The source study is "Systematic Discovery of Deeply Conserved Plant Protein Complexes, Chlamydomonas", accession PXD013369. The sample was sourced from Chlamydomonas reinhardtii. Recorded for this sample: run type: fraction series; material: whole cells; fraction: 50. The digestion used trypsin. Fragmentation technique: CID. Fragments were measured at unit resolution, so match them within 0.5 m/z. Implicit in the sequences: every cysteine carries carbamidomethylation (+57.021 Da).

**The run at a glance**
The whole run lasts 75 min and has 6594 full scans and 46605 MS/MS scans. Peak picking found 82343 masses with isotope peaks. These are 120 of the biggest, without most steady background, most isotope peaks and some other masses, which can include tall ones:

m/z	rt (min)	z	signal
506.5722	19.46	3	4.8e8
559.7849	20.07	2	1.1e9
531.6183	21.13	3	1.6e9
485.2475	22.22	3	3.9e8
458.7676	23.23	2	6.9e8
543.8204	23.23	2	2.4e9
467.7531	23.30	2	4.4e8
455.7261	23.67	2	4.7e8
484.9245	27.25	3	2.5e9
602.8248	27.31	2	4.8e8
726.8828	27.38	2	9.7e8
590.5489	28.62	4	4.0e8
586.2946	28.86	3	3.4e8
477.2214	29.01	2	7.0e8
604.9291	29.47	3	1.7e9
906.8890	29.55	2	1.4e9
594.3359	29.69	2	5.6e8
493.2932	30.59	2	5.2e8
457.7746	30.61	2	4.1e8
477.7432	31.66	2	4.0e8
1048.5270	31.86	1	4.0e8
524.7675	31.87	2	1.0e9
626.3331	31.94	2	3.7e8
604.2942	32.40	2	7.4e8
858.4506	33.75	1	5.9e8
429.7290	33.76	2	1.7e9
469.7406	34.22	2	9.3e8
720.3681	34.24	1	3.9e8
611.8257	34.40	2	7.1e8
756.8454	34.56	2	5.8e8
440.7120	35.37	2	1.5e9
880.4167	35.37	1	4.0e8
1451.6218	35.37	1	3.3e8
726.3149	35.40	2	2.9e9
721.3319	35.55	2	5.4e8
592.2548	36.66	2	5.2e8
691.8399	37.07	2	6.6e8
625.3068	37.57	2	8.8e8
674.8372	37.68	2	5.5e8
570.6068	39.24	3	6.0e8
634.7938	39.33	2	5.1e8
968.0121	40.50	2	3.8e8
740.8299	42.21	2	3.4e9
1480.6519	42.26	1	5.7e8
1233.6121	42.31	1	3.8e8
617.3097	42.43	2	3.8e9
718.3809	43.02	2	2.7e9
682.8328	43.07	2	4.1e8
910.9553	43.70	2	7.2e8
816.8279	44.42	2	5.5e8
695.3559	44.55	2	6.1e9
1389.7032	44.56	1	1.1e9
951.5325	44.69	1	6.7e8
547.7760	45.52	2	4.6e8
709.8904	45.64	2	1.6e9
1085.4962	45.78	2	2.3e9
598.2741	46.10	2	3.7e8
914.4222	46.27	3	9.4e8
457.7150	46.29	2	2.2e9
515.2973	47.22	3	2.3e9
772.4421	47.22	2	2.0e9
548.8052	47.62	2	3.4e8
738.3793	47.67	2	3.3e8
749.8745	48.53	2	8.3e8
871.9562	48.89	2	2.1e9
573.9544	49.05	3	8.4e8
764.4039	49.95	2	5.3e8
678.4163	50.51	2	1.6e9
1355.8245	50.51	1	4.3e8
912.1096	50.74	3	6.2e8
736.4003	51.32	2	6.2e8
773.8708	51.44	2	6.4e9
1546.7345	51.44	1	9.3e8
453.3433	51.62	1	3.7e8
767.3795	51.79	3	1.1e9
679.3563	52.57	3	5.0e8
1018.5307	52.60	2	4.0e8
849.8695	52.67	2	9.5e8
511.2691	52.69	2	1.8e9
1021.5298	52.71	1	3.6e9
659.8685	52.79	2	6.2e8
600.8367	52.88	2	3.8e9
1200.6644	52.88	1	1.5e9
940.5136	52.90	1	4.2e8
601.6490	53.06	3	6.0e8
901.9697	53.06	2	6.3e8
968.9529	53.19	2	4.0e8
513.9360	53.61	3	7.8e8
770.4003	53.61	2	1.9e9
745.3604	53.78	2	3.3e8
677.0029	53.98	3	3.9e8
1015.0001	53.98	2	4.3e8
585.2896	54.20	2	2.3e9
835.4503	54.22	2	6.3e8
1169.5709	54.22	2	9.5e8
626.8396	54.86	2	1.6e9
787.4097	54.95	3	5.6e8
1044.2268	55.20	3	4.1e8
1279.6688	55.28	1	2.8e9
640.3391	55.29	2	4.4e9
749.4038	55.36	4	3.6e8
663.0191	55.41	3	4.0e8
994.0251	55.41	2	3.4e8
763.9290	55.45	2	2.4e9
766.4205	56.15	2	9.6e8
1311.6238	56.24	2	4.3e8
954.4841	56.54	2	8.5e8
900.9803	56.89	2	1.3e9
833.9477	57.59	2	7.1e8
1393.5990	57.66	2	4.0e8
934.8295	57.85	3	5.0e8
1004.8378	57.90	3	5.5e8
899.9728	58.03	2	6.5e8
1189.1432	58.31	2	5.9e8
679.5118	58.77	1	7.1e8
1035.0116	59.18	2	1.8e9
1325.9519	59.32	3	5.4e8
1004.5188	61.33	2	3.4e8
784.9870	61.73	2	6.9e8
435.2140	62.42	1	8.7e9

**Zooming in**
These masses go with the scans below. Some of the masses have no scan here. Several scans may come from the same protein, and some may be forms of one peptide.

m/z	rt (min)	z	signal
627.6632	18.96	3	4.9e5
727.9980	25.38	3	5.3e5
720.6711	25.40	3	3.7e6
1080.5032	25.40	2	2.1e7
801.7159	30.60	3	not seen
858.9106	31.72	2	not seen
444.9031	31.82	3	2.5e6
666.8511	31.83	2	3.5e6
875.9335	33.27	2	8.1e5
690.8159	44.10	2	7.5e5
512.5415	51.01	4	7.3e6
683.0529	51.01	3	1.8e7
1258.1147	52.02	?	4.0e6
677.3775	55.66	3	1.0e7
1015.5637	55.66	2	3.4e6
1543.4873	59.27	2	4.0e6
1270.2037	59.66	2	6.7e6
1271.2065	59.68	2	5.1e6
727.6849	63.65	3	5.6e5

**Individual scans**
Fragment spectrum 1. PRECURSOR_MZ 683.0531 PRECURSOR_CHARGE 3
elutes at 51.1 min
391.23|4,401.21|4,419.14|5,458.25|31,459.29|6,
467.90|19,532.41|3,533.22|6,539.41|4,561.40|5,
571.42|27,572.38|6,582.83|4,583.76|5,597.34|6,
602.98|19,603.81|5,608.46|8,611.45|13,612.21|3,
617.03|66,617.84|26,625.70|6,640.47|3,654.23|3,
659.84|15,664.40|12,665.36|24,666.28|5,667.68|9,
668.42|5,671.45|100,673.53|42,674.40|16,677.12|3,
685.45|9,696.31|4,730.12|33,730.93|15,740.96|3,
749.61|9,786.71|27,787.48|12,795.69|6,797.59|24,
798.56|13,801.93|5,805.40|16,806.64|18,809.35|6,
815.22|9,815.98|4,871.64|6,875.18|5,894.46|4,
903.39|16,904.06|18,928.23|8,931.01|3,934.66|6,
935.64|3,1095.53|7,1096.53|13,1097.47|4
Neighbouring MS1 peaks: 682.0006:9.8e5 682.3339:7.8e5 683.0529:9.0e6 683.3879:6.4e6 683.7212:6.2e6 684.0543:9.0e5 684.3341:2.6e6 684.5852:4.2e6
Peptide matches:
* QLGHNYIGTEHILLGLLR	confident, 99%
Explained peaks: 401.21 y(3) | 458.25 y(4) | 459.29 y(4) iso1 | 467.90 y(8)²⁺ | 533.22 b(5)-NH3 | 571.42 y(5) | 572.38 y(5) iso1 | 582.83 y(10)²⁺ | 611.45 y(11)²⁺ | 617.03 b(11)-H2O²⁺ | 673.53 b(12)-H2O²⁺ | 685.45 a(6) | 696.31 b(6)-NH3 | 730.12 b(13)-H2O²⁺ | 749.61 y(13)²⁺ | 786.71 b(14)-H2O²⁺ | 795.69 b(14)²⁺ | 797.59 y(7) | 798.56 y(7) iso1 | 806.64 y(14)²⁺ | 815.22 b(15)-H2O²⁺ | 875.18 y(15)²⁺ | 903.39 y(16)²⁺ | 928.23 b(17)-H2O²⁺ | 934.66 y(8) | 935.64 y(8) iso1 | 1095.53 b(10)-H2O

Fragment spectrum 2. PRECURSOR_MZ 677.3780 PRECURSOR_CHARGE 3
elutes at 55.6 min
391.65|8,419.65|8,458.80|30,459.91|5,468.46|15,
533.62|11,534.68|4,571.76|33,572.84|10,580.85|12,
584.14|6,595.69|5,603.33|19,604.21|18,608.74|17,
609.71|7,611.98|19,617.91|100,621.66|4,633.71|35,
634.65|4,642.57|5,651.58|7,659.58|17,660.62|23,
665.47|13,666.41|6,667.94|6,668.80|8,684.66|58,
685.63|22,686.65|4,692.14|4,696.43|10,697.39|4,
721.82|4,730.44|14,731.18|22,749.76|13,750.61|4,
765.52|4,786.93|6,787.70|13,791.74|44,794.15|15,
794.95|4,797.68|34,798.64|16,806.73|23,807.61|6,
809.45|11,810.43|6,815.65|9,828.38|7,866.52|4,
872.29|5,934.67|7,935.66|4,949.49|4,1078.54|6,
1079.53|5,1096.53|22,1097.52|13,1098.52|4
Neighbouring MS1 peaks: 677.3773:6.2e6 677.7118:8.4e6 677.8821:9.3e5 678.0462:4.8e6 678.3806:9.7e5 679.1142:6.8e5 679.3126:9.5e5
Compared with scan 1, the neutral mass is about 17.03 Da lighter. The peaks in common include that scan's y(5), y(7), y(8) and y(13)²⁺.
Peptide matches:
* (-17.03)-QLGHNYIGTEHILLGLLR	confident, 99%
Explained peaks: 458.80 y(4) | 459.91 y(4) iso1 | 571.76 y(5) | 572.84 y(5) iso1 | 684.66 y(6) | 685.63 y(6) iso1 | 696.43 b(6) | 697.39 b(6) iso1 | 730.44 b(13)²⁺ | 749.76 y(13)²⁺ | 797.68 y(7) | 798.64 y(7) iso1 | 806.73 y(14)²⁺ or b(15)-H2O²⁺ | 809.45 b(7) | 810.43 b(7) iso1 | 815.65 b(15)²⁺ | 866.52 b(8) | 872.29 b(16)²⁺ | 934.67 y(8) | 935.66 y(8) iso1 | 1096.53 b(10) | 1097.52 b(10) iso1

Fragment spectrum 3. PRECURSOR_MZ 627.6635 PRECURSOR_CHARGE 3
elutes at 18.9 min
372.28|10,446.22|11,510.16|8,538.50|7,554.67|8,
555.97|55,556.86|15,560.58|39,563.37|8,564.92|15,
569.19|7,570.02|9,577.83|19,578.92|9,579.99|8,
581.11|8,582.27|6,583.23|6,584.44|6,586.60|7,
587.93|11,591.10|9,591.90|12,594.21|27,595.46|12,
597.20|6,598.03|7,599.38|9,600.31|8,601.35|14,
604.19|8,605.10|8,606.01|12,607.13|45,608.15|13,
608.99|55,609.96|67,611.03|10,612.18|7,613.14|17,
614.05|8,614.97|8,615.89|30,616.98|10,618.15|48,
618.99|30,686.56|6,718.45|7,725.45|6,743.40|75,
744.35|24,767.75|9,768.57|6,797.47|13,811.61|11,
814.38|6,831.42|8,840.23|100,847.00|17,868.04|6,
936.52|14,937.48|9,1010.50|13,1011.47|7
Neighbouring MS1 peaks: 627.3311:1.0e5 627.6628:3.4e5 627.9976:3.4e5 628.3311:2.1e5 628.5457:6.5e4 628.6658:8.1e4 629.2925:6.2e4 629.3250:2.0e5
Peptide matches:
* TTGSYKPGAFKPAETPTK	confident, 99%
Explained peaks: 372.28 y(7)²⁺ | 446.22 y(4) | 510.16 b(5) | 560.58 y(16)³⁺ | 570.02 b(11)²⁺ | 594.21 y(17)³⁺ | 618.15 b(12)²⁺ | 686.56 y(13)²⁺ | 725.45 y(7)-H2O | 743.40 y(7) | 744.35 y(7) iso1 | 811.61 y(15)²⁺ | 840.23 y(16)²⁺ | 868.04 b(17)²⁺ | 1010.50 b(10) | 1011.47 b(10) iso1

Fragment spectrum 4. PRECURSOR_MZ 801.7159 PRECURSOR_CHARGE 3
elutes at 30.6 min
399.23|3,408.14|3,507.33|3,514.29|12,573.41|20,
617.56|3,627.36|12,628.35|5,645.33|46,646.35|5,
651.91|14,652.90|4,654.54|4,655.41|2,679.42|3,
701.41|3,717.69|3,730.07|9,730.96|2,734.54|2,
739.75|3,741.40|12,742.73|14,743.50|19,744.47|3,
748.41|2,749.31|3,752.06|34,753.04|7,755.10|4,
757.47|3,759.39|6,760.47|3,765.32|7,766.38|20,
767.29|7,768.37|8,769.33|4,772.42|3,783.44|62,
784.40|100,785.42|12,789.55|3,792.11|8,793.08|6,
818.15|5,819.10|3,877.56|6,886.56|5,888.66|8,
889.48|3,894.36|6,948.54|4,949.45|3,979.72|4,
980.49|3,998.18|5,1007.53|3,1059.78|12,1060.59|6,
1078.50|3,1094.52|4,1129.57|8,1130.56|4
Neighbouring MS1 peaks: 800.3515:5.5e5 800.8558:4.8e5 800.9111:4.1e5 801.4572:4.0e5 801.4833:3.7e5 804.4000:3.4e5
Peptide matches:
* GGAVCSVHPDKEASLQCVVCTK via the M+1 peak	confident, 99%
Explained peaks: 408.14 y(3) | 507.33 y(4) | 514.29 b(6)-H2O | 748.41 y(6)-H2O | 766.38 y(6) | 767.29 y(6) iso1 | 768.37 b(8) | 886.56 y(15)²⁺ | 894.36 y(7) | 948.54 b(18)²⁺ | 998.18 b(19)²⁺ | 1007.53 y(8) | 1059.78 y(18)²⁺ | 1094.52 y(9)

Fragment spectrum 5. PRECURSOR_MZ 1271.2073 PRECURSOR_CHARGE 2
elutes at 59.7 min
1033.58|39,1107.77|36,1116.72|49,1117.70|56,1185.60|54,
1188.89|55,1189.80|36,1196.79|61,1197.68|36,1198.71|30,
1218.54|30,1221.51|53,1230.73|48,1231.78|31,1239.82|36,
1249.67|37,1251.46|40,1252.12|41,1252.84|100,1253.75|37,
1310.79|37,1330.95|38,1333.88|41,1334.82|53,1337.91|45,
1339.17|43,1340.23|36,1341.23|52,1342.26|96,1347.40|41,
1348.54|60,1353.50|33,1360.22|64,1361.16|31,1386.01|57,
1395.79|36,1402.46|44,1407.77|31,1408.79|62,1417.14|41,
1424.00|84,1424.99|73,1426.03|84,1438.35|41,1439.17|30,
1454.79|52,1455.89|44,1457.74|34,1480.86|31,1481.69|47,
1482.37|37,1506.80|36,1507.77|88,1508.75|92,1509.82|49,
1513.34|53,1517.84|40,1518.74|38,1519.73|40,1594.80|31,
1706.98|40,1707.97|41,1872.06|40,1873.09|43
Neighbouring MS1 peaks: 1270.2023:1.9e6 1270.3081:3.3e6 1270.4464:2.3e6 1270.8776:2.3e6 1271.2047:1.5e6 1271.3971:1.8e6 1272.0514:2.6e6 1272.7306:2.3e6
Peptide matches:
* LGHNFVGTEQ(+0.98)LLLGLIGESTGIAAK via the M+2 peak	doubtful, 35%
* LGHN(+0.98)FVGTEQLLLGLIGESTGIAAK via the M+2 peak	doubtful, 15%
Explained peaks, taking the likeliest candidate: 1116.72 y(12) | 1310.79 b(12) | 1455.89 y(15) | 1480.86 b(14) | 1706.98 b(16) | 1707.97 b(16) iso1 | 1872.06 y(19) | 1873.09 y(19) iso1

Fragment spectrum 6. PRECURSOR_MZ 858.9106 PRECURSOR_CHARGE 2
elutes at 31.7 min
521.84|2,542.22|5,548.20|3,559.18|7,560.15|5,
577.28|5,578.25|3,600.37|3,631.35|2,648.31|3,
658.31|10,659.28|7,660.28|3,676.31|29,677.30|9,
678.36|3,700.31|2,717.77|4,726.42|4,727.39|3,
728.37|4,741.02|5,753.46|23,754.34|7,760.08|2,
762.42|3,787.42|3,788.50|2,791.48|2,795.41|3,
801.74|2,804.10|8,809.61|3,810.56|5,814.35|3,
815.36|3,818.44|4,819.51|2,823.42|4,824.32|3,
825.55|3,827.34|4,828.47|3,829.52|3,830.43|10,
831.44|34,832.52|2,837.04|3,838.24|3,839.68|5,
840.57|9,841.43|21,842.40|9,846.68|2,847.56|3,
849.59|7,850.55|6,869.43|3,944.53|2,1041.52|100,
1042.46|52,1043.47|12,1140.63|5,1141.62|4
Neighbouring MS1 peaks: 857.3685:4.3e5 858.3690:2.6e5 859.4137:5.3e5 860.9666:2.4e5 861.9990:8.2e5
Peptide matches:
* SMVQMVPPSQQSNAGR	fairly confident, 90%
Explained peaks: 559.18 b(5)-H2O | 577.28 b(5) | 578.25 b(5) iso1 | 648.31 a(6) | 658.31 b(6)-H2O | 676.31 b(6) | 677.30 b(6) iso1 | 830.43 y(8)-NH3 | 847.56 y(8) | 944.53 y(9) | 1041.52 y(10) | 1042.46 y(10) iso1 | 1140.63 y(11) | 1141.62 y(11) iso1

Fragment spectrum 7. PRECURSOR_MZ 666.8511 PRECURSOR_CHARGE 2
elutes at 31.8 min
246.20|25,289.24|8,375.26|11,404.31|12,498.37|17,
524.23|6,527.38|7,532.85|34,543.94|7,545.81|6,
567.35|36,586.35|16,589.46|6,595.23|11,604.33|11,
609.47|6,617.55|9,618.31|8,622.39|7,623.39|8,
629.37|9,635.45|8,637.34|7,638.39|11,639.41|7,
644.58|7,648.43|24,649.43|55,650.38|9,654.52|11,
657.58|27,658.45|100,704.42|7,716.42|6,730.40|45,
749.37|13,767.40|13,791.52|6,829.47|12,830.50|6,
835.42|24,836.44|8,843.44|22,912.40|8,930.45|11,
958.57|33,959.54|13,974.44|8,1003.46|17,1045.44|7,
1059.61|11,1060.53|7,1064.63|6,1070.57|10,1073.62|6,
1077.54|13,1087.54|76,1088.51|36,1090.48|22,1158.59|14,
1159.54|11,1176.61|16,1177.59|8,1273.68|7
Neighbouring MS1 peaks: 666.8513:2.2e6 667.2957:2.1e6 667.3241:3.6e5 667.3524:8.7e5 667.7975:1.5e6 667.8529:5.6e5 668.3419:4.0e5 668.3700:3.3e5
Peptide matches:
* RVLEMSLEEAR	confident, 99%
Explained peaks: 246.20 y(2) | 375.26 y(3) | 498.37 b(4) | 629.37 b(5) | 704.42 y(6) | 716.42 b(6) | 829.47 b(7) | 830.50 b(7) iso1 | 835.42 y(7) | 836.44 y(7) iso1 | 958.57 b(8) | 959.54 b(8) iso1 | 1059.61 a(9) or y(9)-H2O | 1070.57 b(9)-NH3 | 1077.54 y(9) | 1087.54 b(9) | 1088.51 b(9) iso1 | 1158.59 b(10) | 1176.61 y(10) | 1177.59 y(10) iso1

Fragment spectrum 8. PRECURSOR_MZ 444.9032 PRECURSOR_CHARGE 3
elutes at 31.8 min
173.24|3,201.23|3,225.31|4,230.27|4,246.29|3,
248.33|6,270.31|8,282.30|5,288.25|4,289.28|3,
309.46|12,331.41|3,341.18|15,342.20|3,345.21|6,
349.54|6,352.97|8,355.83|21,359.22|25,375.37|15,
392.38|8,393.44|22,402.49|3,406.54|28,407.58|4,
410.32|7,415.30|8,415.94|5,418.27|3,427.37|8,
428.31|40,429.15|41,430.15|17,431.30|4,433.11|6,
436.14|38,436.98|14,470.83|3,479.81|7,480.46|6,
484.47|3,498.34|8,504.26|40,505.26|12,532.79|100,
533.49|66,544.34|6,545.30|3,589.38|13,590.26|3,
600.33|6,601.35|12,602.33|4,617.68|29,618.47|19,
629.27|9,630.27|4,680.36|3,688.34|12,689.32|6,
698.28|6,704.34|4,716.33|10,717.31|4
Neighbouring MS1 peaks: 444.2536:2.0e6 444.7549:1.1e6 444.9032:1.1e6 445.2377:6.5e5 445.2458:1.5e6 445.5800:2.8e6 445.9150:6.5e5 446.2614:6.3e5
The same neutral mass as scan 7, in a different charge state and at about the same time. Shared peaks include scan 7's b(4), b(5), b(6), y(2), y(3) and y(6).
Peptide matches:
* RVLEMSLEEAR	confident, 99%
Explained peaks: 246.29 y(2) | 309.46 y(5)²⁺ | 341.18 a(3) | 352.97 y(6)²⁺ | 375.37 y(3) | 418.27 y(7)²⁺ | 498.34 b(4) | 504.26 y(4) | 505.26 y(4) iso1 | 629.27 b(5) | 630.27 b(5) iso1 | 704.34 y(6) | 716.33 b(6) | 717.31 b(6) iso1

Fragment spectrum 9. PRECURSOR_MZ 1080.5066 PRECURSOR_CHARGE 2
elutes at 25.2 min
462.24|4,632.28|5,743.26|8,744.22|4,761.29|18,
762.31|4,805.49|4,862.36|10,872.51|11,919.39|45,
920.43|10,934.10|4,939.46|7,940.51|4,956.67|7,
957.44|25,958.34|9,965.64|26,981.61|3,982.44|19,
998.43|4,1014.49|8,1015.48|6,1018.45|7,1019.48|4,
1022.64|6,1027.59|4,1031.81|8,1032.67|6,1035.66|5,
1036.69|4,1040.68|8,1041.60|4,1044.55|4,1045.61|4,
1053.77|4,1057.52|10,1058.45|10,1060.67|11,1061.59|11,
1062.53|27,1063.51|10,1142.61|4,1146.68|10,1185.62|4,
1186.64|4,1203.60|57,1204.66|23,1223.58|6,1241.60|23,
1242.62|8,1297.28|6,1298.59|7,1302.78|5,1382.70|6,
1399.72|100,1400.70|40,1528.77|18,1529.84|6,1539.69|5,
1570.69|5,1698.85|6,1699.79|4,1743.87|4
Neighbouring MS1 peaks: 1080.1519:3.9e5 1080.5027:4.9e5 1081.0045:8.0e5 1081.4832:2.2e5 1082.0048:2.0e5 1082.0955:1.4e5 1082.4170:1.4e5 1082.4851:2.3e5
Peptide matches:
* MVGESQEPVGAGVGGSQQGGSNK	confident, 99%
Explained peaks: 462.24 y(5) | 632.28 b(6) | 743.26 b(7)-H2O | 761.29 b(7) | 762.31 b(7) iso1 | 805.49 y(8) | 862.36 y(9) | 872.51 y(19)²⁺ | 919.39 y(10) | 920.43 y(10) iso1 | 939.46 b(9)-H2O | 957.44 b(9) | 958.34 b(9) iso1 | 965.64 y(21)²⁺ | 1014.49 b(10) | 1015.48 b(10) iso1 | 1018.45 y(11) | 1019.48 y(11) iso1 | 1057.52 y(12)-H2O or a(11) | 1058.45 y(12)-NH3 | 1142.61 b(12) | 1146.68 y(13) | 1185.62 y(14)-H2O | 1186.64 y(14)-NH3 | 1203.60 y(14) | 1204.66 y(14) iso1 | 1223.58 b(13)-H2O | 1241.60 b(13) | 1242.62 b(13) iso1 | 1298.59 b(14) | 1302.78 y(15) | 1382.70 y(16)-NH3 | 1399.72 y(16) | 1400.70 y(16) iso1 | 1528.77 y(17) | 1529.84 y(17) iso1 | 1570.69 b(17) | 1698.85 b(18) | 1699.79 b(18) iso1 | 1743.87 y(19)

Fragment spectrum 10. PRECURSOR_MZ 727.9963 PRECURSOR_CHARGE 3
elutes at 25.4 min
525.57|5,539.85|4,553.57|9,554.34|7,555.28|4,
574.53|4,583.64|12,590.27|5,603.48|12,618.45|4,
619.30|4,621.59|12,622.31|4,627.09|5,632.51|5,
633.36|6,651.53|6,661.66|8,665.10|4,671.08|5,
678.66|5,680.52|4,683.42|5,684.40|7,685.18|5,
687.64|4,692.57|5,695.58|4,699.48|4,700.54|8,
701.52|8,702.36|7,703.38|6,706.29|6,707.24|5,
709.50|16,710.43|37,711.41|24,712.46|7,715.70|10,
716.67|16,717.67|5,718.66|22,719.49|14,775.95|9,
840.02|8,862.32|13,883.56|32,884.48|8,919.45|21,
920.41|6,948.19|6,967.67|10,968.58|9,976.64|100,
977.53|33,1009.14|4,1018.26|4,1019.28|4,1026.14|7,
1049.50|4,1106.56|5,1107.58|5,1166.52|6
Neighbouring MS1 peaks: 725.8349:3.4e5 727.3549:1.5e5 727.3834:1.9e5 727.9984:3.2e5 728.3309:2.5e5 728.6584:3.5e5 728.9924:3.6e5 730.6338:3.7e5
Relative to scan 9, this peptide measures about 21.97 Da heavier. Shared peaks include that scan's y(9) and y(10). Moved by the same mass, divided by the ion's charge: that scan's y(19)²⁺ to 883.56, y(21)²⁺ to 976.64.
Peptide matches:
* MVGESQEPVGAGVGGSQQGGSNK, carrying a sodium ion in place of a proton (+21.982 Da) at an undetermined site	fairly confident, 90%
Explained peaks: 590.27 y(6) | 775.95 y(17)²⁺ | 840.02 y(18)²⁺ | 862.32 y(9) | 883.56 y(19)²⁺ | 919.45 y(10) | 920.41 y(10) iso1 | 967.67 y(21)-H2O²⁺ | 976.64 y(21)²⁺ | 1026.14 y(22)²⁺

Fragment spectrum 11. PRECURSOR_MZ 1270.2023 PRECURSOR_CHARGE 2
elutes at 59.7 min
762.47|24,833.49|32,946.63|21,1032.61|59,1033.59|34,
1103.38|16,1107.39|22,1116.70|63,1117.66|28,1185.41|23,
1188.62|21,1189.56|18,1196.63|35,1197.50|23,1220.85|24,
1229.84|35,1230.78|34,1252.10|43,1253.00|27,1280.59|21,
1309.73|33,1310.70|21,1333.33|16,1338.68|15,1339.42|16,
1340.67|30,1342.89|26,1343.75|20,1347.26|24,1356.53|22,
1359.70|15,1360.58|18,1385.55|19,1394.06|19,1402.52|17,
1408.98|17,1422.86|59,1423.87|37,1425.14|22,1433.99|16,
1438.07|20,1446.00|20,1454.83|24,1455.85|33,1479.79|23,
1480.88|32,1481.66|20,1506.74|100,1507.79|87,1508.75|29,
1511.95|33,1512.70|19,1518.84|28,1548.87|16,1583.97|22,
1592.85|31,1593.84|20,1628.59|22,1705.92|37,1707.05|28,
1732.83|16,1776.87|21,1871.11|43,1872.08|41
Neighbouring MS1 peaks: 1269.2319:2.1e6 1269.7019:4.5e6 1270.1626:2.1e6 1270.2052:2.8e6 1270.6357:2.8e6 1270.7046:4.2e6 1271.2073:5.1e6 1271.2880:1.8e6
Peptide matches:
* LGHNFVGTEQLLLGLIGESTGIAAK via the M+1 peak	fairly confident, 90%
Explained peaks: 833.49 y(9) | 946.63 y(10) | 1116.70 y(12) | 1117.66 y(12) iso1 | 1196.63 b(11) | 1197.50 b(11) iso1 | 1229.84 y(13) | 1309.73 b(12) | 1310.70 b(12) iso1 | 1342.89 y(14) | 1343.75 y(14) iso1 | 1422.86 b(13) | 1423.87 b(13) iso1 | 1455.85 y(15) | 1479.79 b(14) | 1583.97 y(16) | 1592.85 b(15) | 1593.84 b(15) iso1 | 1705.92 b(16) | 1707.05 b(16) iso1 | 1871.11 y(19) | 1872.08 y(19) iso1

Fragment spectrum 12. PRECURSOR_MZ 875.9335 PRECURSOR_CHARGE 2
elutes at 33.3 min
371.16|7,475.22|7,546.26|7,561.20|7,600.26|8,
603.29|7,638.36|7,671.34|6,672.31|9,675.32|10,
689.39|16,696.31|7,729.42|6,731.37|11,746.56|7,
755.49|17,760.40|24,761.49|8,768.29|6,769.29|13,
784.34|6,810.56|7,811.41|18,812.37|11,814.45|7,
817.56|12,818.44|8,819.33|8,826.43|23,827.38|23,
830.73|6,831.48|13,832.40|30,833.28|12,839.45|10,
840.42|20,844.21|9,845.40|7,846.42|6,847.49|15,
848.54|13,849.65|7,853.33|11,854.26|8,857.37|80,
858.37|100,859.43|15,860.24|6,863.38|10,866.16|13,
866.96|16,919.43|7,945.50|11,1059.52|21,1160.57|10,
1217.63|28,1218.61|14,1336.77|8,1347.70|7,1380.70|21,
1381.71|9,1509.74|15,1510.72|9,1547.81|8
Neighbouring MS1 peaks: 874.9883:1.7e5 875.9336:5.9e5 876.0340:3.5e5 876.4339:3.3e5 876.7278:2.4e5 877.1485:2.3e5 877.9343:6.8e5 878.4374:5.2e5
Peptide matches:
* LQEYGTNLTQQAAEGK	confident, 99%
Explained peaks: 371.16 b(3) | 475.22 y(5) | 603.29 y(6) | 675.32 b(6)-NH3 | 731.37 y(7) | 746.56 y(14)-H2O²⁺ | 755.49 y(14)²⁺ | 810.56 y(15)-H2O²⁺ | 814.45 y(8)-H2O | 819.33 y(15)²⁺ | 832.40 y(8) | 833.28 y(8) iso1 | 866.96 prec-H2O²⁺ | 919.43 b(8) | 945.50 y(9) | 1059.52 y(10) | 1160.57 y(11) | 1217.63 y(12) | 1218.61 y(12) iso1 | 1347.70 b(12) | 1380.70 y(13) | 1381.71 y(13) iso1 | 1509.74 y(14) | 1510.72 y(14) iso1 | 1547.81 b(14)

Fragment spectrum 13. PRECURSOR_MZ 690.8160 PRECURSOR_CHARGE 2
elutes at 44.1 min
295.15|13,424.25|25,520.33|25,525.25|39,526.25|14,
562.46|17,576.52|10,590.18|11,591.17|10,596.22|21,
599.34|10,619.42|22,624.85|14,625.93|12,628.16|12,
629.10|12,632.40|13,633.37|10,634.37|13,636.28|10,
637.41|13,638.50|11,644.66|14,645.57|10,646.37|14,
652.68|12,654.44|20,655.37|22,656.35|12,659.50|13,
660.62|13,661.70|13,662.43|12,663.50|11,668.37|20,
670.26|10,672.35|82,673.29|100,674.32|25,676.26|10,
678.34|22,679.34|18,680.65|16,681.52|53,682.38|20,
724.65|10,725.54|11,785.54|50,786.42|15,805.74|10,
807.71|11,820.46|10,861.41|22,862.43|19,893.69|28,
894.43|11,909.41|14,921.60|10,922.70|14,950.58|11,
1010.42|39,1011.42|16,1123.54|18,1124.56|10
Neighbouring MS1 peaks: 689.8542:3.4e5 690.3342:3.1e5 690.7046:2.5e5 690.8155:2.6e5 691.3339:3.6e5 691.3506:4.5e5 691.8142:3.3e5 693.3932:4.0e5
Peptide matches:
* WAITCNDPEFK	fairly confident, 90%
Explained peaks: 520.33 y(4) | 562.46 y(9)²⁺ | 632.40 b(5) | 681.52 prec-H2O²⁺ | 861.41 b(7) | 909.41 y(7) | 1010.42 y(8) | 1011.42 y(8) iso1 | 1123.54 y(9) | 1124.56 y(9) iso1

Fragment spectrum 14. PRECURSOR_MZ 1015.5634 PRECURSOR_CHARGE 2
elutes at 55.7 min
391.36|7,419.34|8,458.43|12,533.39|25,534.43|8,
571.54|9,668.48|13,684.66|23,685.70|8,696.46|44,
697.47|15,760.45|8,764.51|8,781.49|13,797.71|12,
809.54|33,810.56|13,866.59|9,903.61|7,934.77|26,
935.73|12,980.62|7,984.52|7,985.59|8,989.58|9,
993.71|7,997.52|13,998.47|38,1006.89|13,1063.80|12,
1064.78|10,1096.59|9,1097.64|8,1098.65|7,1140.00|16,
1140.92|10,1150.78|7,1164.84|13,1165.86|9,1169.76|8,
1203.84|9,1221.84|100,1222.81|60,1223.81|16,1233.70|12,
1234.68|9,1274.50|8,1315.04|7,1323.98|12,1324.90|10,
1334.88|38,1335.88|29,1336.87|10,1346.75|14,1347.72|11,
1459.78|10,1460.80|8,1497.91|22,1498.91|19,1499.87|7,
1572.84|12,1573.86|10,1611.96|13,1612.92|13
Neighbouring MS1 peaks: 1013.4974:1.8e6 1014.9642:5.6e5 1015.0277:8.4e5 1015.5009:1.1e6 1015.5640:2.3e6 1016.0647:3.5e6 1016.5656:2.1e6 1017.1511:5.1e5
The same neutral mass as scan 2, at another charge and at about the same time. Recurring here: scan 2's b(7), b(8), b(10), y(4), y(5), y(6), y(7) and y(8).
Peptide matches:
* (-17.03)-QLGHNYIGTEHILLGLLR	confident, 99%
Explained peaks: 391.36 a(4) | 419.34 b(4) | 458.43 y(4) | 533.39 b(5) | 534.43 b(5) iso1 | 571.54 y(5) | 668.48 a(6) | 684.66 y(6) | 685.70 y(6) iso1 | 696.46 b(6) | 697.47 b(6) iso1 | 781.49 a(7) | 797.71 y(7) | 809.54 b(7) | 810.56 b(7) iso1 | 866.59 b(8) | 903.61 y(16)²⁺ | 934.77 y(8) | 935.73 y(8) iso1 | 1006.89 prec-H2O²⁺ | 1063.80 y(9) | 1064.78 y(9) iso1 | 1096.59 b(10) | 1097.64 b(10) iso1 | 1164.84 y(10) | 1165.86 y(10) iso1 | 1203.84 y(11)-H2O | 1221.84 y(11) | 1222.81 y(11) iso1 | 1233.70 b(11) | 1234.68 b(11) iso1 | 1334.88 y(12) | 1335.88 y(12) iso1 | 1346.75 b(12) | 1347.72 b(12) iso1 | 1459.78 b(13) | 1460.80 b(13) iso1 | 1497.91 y(13) | 1498.91 y(13) iso1 | 1572.84 b(14) | 1573.86 b(14) iso1 | 1611.96 y(14) or b(15)-H2O

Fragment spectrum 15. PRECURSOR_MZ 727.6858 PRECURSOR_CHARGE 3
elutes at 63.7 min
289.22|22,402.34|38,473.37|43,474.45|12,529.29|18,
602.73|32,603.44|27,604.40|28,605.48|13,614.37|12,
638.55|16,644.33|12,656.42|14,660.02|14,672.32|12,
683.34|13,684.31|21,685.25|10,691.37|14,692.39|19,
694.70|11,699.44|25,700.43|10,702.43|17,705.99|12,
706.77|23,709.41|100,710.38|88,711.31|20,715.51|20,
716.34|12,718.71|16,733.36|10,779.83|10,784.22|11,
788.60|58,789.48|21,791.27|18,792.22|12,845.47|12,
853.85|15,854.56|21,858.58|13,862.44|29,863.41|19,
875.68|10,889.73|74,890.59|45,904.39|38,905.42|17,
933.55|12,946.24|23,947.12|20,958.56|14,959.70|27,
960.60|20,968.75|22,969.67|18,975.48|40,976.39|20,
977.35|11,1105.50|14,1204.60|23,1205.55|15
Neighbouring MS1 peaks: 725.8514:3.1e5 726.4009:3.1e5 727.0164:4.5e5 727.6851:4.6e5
Peptide matches:
* DQADVDFISNVLEEMALNR via the M+2 peak	confident, 99%
Explained peaks: 289.22 y(2) | 402.34 y(3) | 473.37 y(4) | 474.45 y(4) iso1 | 529.29 b(5) | 602.73 b(11)²⁺ | 604.40 y(5) | 605.48 y(5) iso1 | 638.55 y(11)²⁺ | 644.33 b(6) | 733.36 y(6) | 788.60 b(14)²⁺ | 853.85 b(15)²⁺ | 862.44 y(7) | 863.41 y(7) iso1 | 875.68 y(15)²⁺ | 889.73 b(16)²⁺ | 904.39 b(8) | 905.42 b(8) iso1 | 946.24 b(17)²⁺ | 958.56 y(8)-NH3 | 968.75 y(17)²⁺ | 975.48 y(8) | 976.39 y(8) iso1 | 1105.50 b(10) | 1204.60 b(11) | 1205.55 b(11) iso1

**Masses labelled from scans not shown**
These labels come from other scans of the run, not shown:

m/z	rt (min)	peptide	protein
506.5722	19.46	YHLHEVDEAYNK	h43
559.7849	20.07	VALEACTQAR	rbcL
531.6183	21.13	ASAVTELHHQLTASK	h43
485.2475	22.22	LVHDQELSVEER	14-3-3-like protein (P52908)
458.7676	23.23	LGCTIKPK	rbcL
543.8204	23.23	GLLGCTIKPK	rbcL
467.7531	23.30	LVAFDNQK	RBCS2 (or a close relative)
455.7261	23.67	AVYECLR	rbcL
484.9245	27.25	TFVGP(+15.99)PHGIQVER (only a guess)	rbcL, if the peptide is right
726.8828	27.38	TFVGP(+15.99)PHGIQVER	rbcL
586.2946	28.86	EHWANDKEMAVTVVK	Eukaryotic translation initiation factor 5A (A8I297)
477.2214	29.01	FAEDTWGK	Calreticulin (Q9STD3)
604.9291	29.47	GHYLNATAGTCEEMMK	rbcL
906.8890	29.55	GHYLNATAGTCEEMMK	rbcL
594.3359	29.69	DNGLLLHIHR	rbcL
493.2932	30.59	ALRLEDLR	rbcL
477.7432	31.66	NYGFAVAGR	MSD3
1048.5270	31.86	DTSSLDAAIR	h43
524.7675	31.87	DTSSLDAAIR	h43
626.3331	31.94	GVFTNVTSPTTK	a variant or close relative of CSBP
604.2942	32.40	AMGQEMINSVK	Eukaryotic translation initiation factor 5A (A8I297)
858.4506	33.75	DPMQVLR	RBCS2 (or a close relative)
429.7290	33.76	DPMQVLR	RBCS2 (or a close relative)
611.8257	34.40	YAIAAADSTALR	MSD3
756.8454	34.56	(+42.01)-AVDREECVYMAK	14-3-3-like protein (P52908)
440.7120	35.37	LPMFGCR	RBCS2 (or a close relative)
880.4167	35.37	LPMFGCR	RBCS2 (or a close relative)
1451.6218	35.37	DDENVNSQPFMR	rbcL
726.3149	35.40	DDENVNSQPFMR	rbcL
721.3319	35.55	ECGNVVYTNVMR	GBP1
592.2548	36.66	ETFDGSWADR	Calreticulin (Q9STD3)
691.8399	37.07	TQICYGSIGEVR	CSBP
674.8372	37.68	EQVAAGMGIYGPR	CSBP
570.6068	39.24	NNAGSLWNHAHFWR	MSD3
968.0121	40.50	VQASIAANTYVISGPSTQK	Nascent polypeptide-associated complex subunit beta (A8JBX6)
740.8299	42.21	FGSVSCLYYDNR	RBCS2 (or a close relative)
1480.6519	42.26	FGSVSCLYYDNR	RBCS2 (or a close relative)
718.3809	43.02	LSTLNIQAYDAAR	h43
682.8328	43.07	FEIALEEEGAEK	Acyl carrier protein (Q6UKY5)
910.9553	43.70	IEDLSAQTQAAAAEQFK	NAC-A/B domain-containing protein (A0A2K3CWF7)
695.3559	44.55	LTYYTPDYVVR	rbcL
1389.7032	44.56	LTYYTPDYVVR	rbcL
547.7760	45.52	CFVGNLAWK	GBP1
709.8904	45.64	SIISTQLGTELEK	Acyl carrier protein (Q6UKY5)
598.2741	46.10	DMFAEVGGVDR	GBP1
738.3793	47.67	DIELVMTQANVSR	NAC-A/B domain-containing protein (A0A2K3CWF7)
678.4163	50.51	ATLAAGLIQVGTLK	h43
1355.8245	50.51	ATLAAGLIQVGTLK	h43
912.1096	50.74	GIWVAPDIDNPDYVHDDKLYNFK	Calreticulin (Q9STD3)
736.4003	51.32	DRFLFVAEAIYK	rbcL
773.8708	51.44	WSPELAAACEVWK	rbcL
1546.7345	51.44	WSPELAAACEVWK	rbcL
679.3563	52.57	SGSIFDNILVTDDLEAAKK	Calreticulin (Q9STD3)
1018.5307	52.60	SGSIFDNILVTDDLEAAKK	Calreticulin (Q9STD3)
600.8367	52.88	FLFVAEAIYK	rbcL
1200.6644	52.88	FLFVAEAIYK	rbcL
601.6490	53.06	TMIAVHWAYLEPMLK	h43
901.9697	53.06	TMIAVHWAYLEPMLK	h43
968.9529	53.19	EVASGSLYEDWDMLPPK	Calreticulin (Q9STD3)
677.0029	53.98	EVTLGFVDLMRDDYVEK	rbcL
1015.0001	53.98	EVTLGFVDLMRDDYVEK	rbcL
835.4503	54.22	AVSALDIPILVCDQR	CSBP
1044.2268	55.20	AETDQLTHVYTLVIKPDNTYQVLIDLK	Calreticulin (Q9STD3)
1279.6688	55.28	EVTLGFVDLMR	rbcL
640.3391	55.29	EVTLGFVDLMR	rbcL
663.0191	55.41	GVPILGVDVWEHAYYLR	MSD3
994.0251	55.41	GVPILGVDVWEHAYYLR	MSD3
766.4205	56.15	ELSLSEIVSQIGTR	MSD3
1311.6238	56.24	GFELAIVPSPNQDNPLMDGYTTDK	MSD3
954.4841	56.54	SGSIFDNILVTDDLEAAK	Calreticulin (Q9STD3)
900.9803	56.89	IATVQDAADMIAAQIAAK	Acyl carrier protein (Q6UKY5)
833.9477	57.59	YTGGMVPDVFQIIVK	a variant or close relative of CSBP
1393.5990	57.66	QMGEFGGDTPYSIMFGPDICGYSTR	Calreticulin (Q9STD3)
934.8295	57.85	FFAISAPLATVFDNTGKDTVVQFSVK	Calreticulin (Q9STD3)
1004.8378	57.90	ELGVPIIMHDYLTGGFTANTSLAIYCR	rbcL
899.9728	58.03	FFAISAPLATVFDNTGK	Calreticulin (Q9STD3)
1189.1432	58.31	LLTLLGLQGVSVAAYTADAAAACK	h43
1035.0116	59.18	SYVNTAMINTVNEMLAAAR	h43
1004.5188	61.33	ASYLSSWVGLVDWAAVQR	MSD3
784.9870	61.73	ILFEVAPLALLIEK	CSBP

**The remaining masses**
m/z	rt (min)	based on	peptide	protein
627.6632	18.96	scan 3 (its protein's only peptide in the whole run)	TTGSYKPGAFKPAETPTK	Uncharacterized protein (A0A2K3D519) (rests on one peptide)
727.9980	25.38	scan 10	MVGESQEPVGAGVGGSQQGGSNK, carrying a sodium ion in place of a proton (+21.982 Da) at an undetermined site	Clp R domain-containing protein (A0A2K3CMT5)
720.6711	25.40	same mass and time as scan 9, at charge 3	MVGESQEPVGAGVGGSQQGGSNK	Clp R domain-containing protein (A0A2K3CMT5)
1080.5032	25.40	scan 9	MVGESQEPVGAGVGGSQQGGSNK	Clp R domain-containing protein (A0A2K3CMT5)
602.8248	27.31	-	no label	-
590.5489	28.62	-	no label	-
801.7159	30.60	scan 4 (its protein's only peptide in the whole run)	GGAVCSVHPDKEASLQCVVCTK via the M+1 peak	Endonuclease/exonuclease/phosphatase domain-containing protein (A8JFP4) (rests on one peptide)
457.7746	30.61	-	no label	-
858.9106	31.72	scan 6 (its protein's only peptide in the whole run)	SMVQMVPPSQQSNAGR	Endonuclease/exonuclease/phosphatase domain-containing protein (A8JFP4) (rests on one peptide)
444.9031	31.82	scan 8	RVLEMSLEEAR	Clp R domain-containing protein (A0A2K3CMT5)
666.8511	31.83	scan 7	RVLEMSLEEAR	Clp R domain-containing protein (A0A2K3CMT5)
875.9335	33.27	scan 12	LQEYGTNLTQQAAEGK	Clp R domain-containing protein (A0A2K3CMT5)
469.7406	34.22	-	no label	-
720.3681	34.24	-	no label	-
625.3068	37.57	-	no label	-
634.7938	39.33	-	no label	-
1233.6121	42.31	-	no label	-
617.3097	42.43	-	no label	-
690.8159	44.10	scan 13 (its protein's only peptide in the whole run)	WAITCNDPEFK	Alpha-amylase (A0A2K3DID5) (rests on one peptide)
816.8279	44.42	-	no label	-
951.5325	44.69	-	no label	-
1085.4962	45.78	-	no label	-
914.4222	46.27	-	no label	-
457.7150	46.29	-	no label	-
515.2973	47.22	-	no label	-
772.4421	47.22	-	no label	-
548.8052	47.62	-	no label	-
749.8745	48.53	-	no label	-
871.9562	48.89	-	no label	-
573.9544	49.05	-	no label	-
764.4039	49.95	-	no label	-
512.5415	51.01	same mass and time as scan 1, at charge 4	QLGHNYIGTEHILLGLLR	Clp R domain-containing protein (A0A2K3CMT5)
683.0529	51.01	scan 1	QLGHNYIGTEHILLGLLR	Clp R domain-containing protein (A0A2K3CMT5)
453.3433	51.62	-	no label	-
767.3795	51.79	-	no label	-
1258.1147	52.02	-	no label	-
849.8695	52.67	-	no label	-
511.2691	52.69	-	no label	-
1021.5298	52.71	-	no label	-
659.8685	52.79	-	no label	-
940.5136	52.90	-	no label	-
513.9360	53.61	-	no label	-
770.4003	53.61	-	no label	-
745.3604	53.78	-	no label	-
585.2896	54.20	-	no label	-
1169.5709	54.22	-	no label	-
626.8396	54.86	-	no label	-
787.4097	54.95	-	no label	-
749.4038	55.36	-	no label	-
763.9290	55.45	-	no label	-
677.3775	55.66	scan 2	(-17.03)-QLGHNYIGTEHILLGLLR	Clp R domain-containing protein (A0A2K3CMT5)
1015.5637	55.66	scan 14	(-17.03)-QLGHNYIGTEHILLGLLR	Clp R domain-containing protein (A0A2K3CMT5)
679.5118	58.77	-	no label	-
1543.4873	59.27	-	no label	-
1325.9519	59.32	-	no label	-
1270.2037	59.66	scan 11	LGHNFVGTEQLLLGLIGESTGIAAK via the M+1 peak	Clp R domain-containing protein (A0A2K3CMT5)
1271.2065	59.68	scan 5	LGHNFVGTEQ(+0.98)LLLGLIGESTGIAAK via the M+2 peak (only a guess)	Clp R domain-containing protein (A0A2K3CMT5), if the peptide is right
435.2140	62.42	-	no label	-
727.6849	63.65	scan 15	DQADVDFISNVLEEMALNR via the M+2 peak	Meiosis-specific nuclear structural protein 1 (A0A2K3CRG7)

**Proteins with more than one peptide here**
- Scans 1, 2, 7, 8, 9, 10, 11, 12 and 14: 5 peptides of Clp R domain-containing protein (CHLRE_43g760497v5, A0A2K3CMT5). These scans cover residues 96-120, 159-187, 214-236 and 240-255 of its 271 residues. Scan 5 may belong here too.
- Scans 4 and 6: 2 peptides of Endonuclease/exonuclease/phosphatase domain-containing protein (CHLRE_11g475900v5, A8JFP4). These scans cover residues 64-85 and 203-218 of its 573 residues.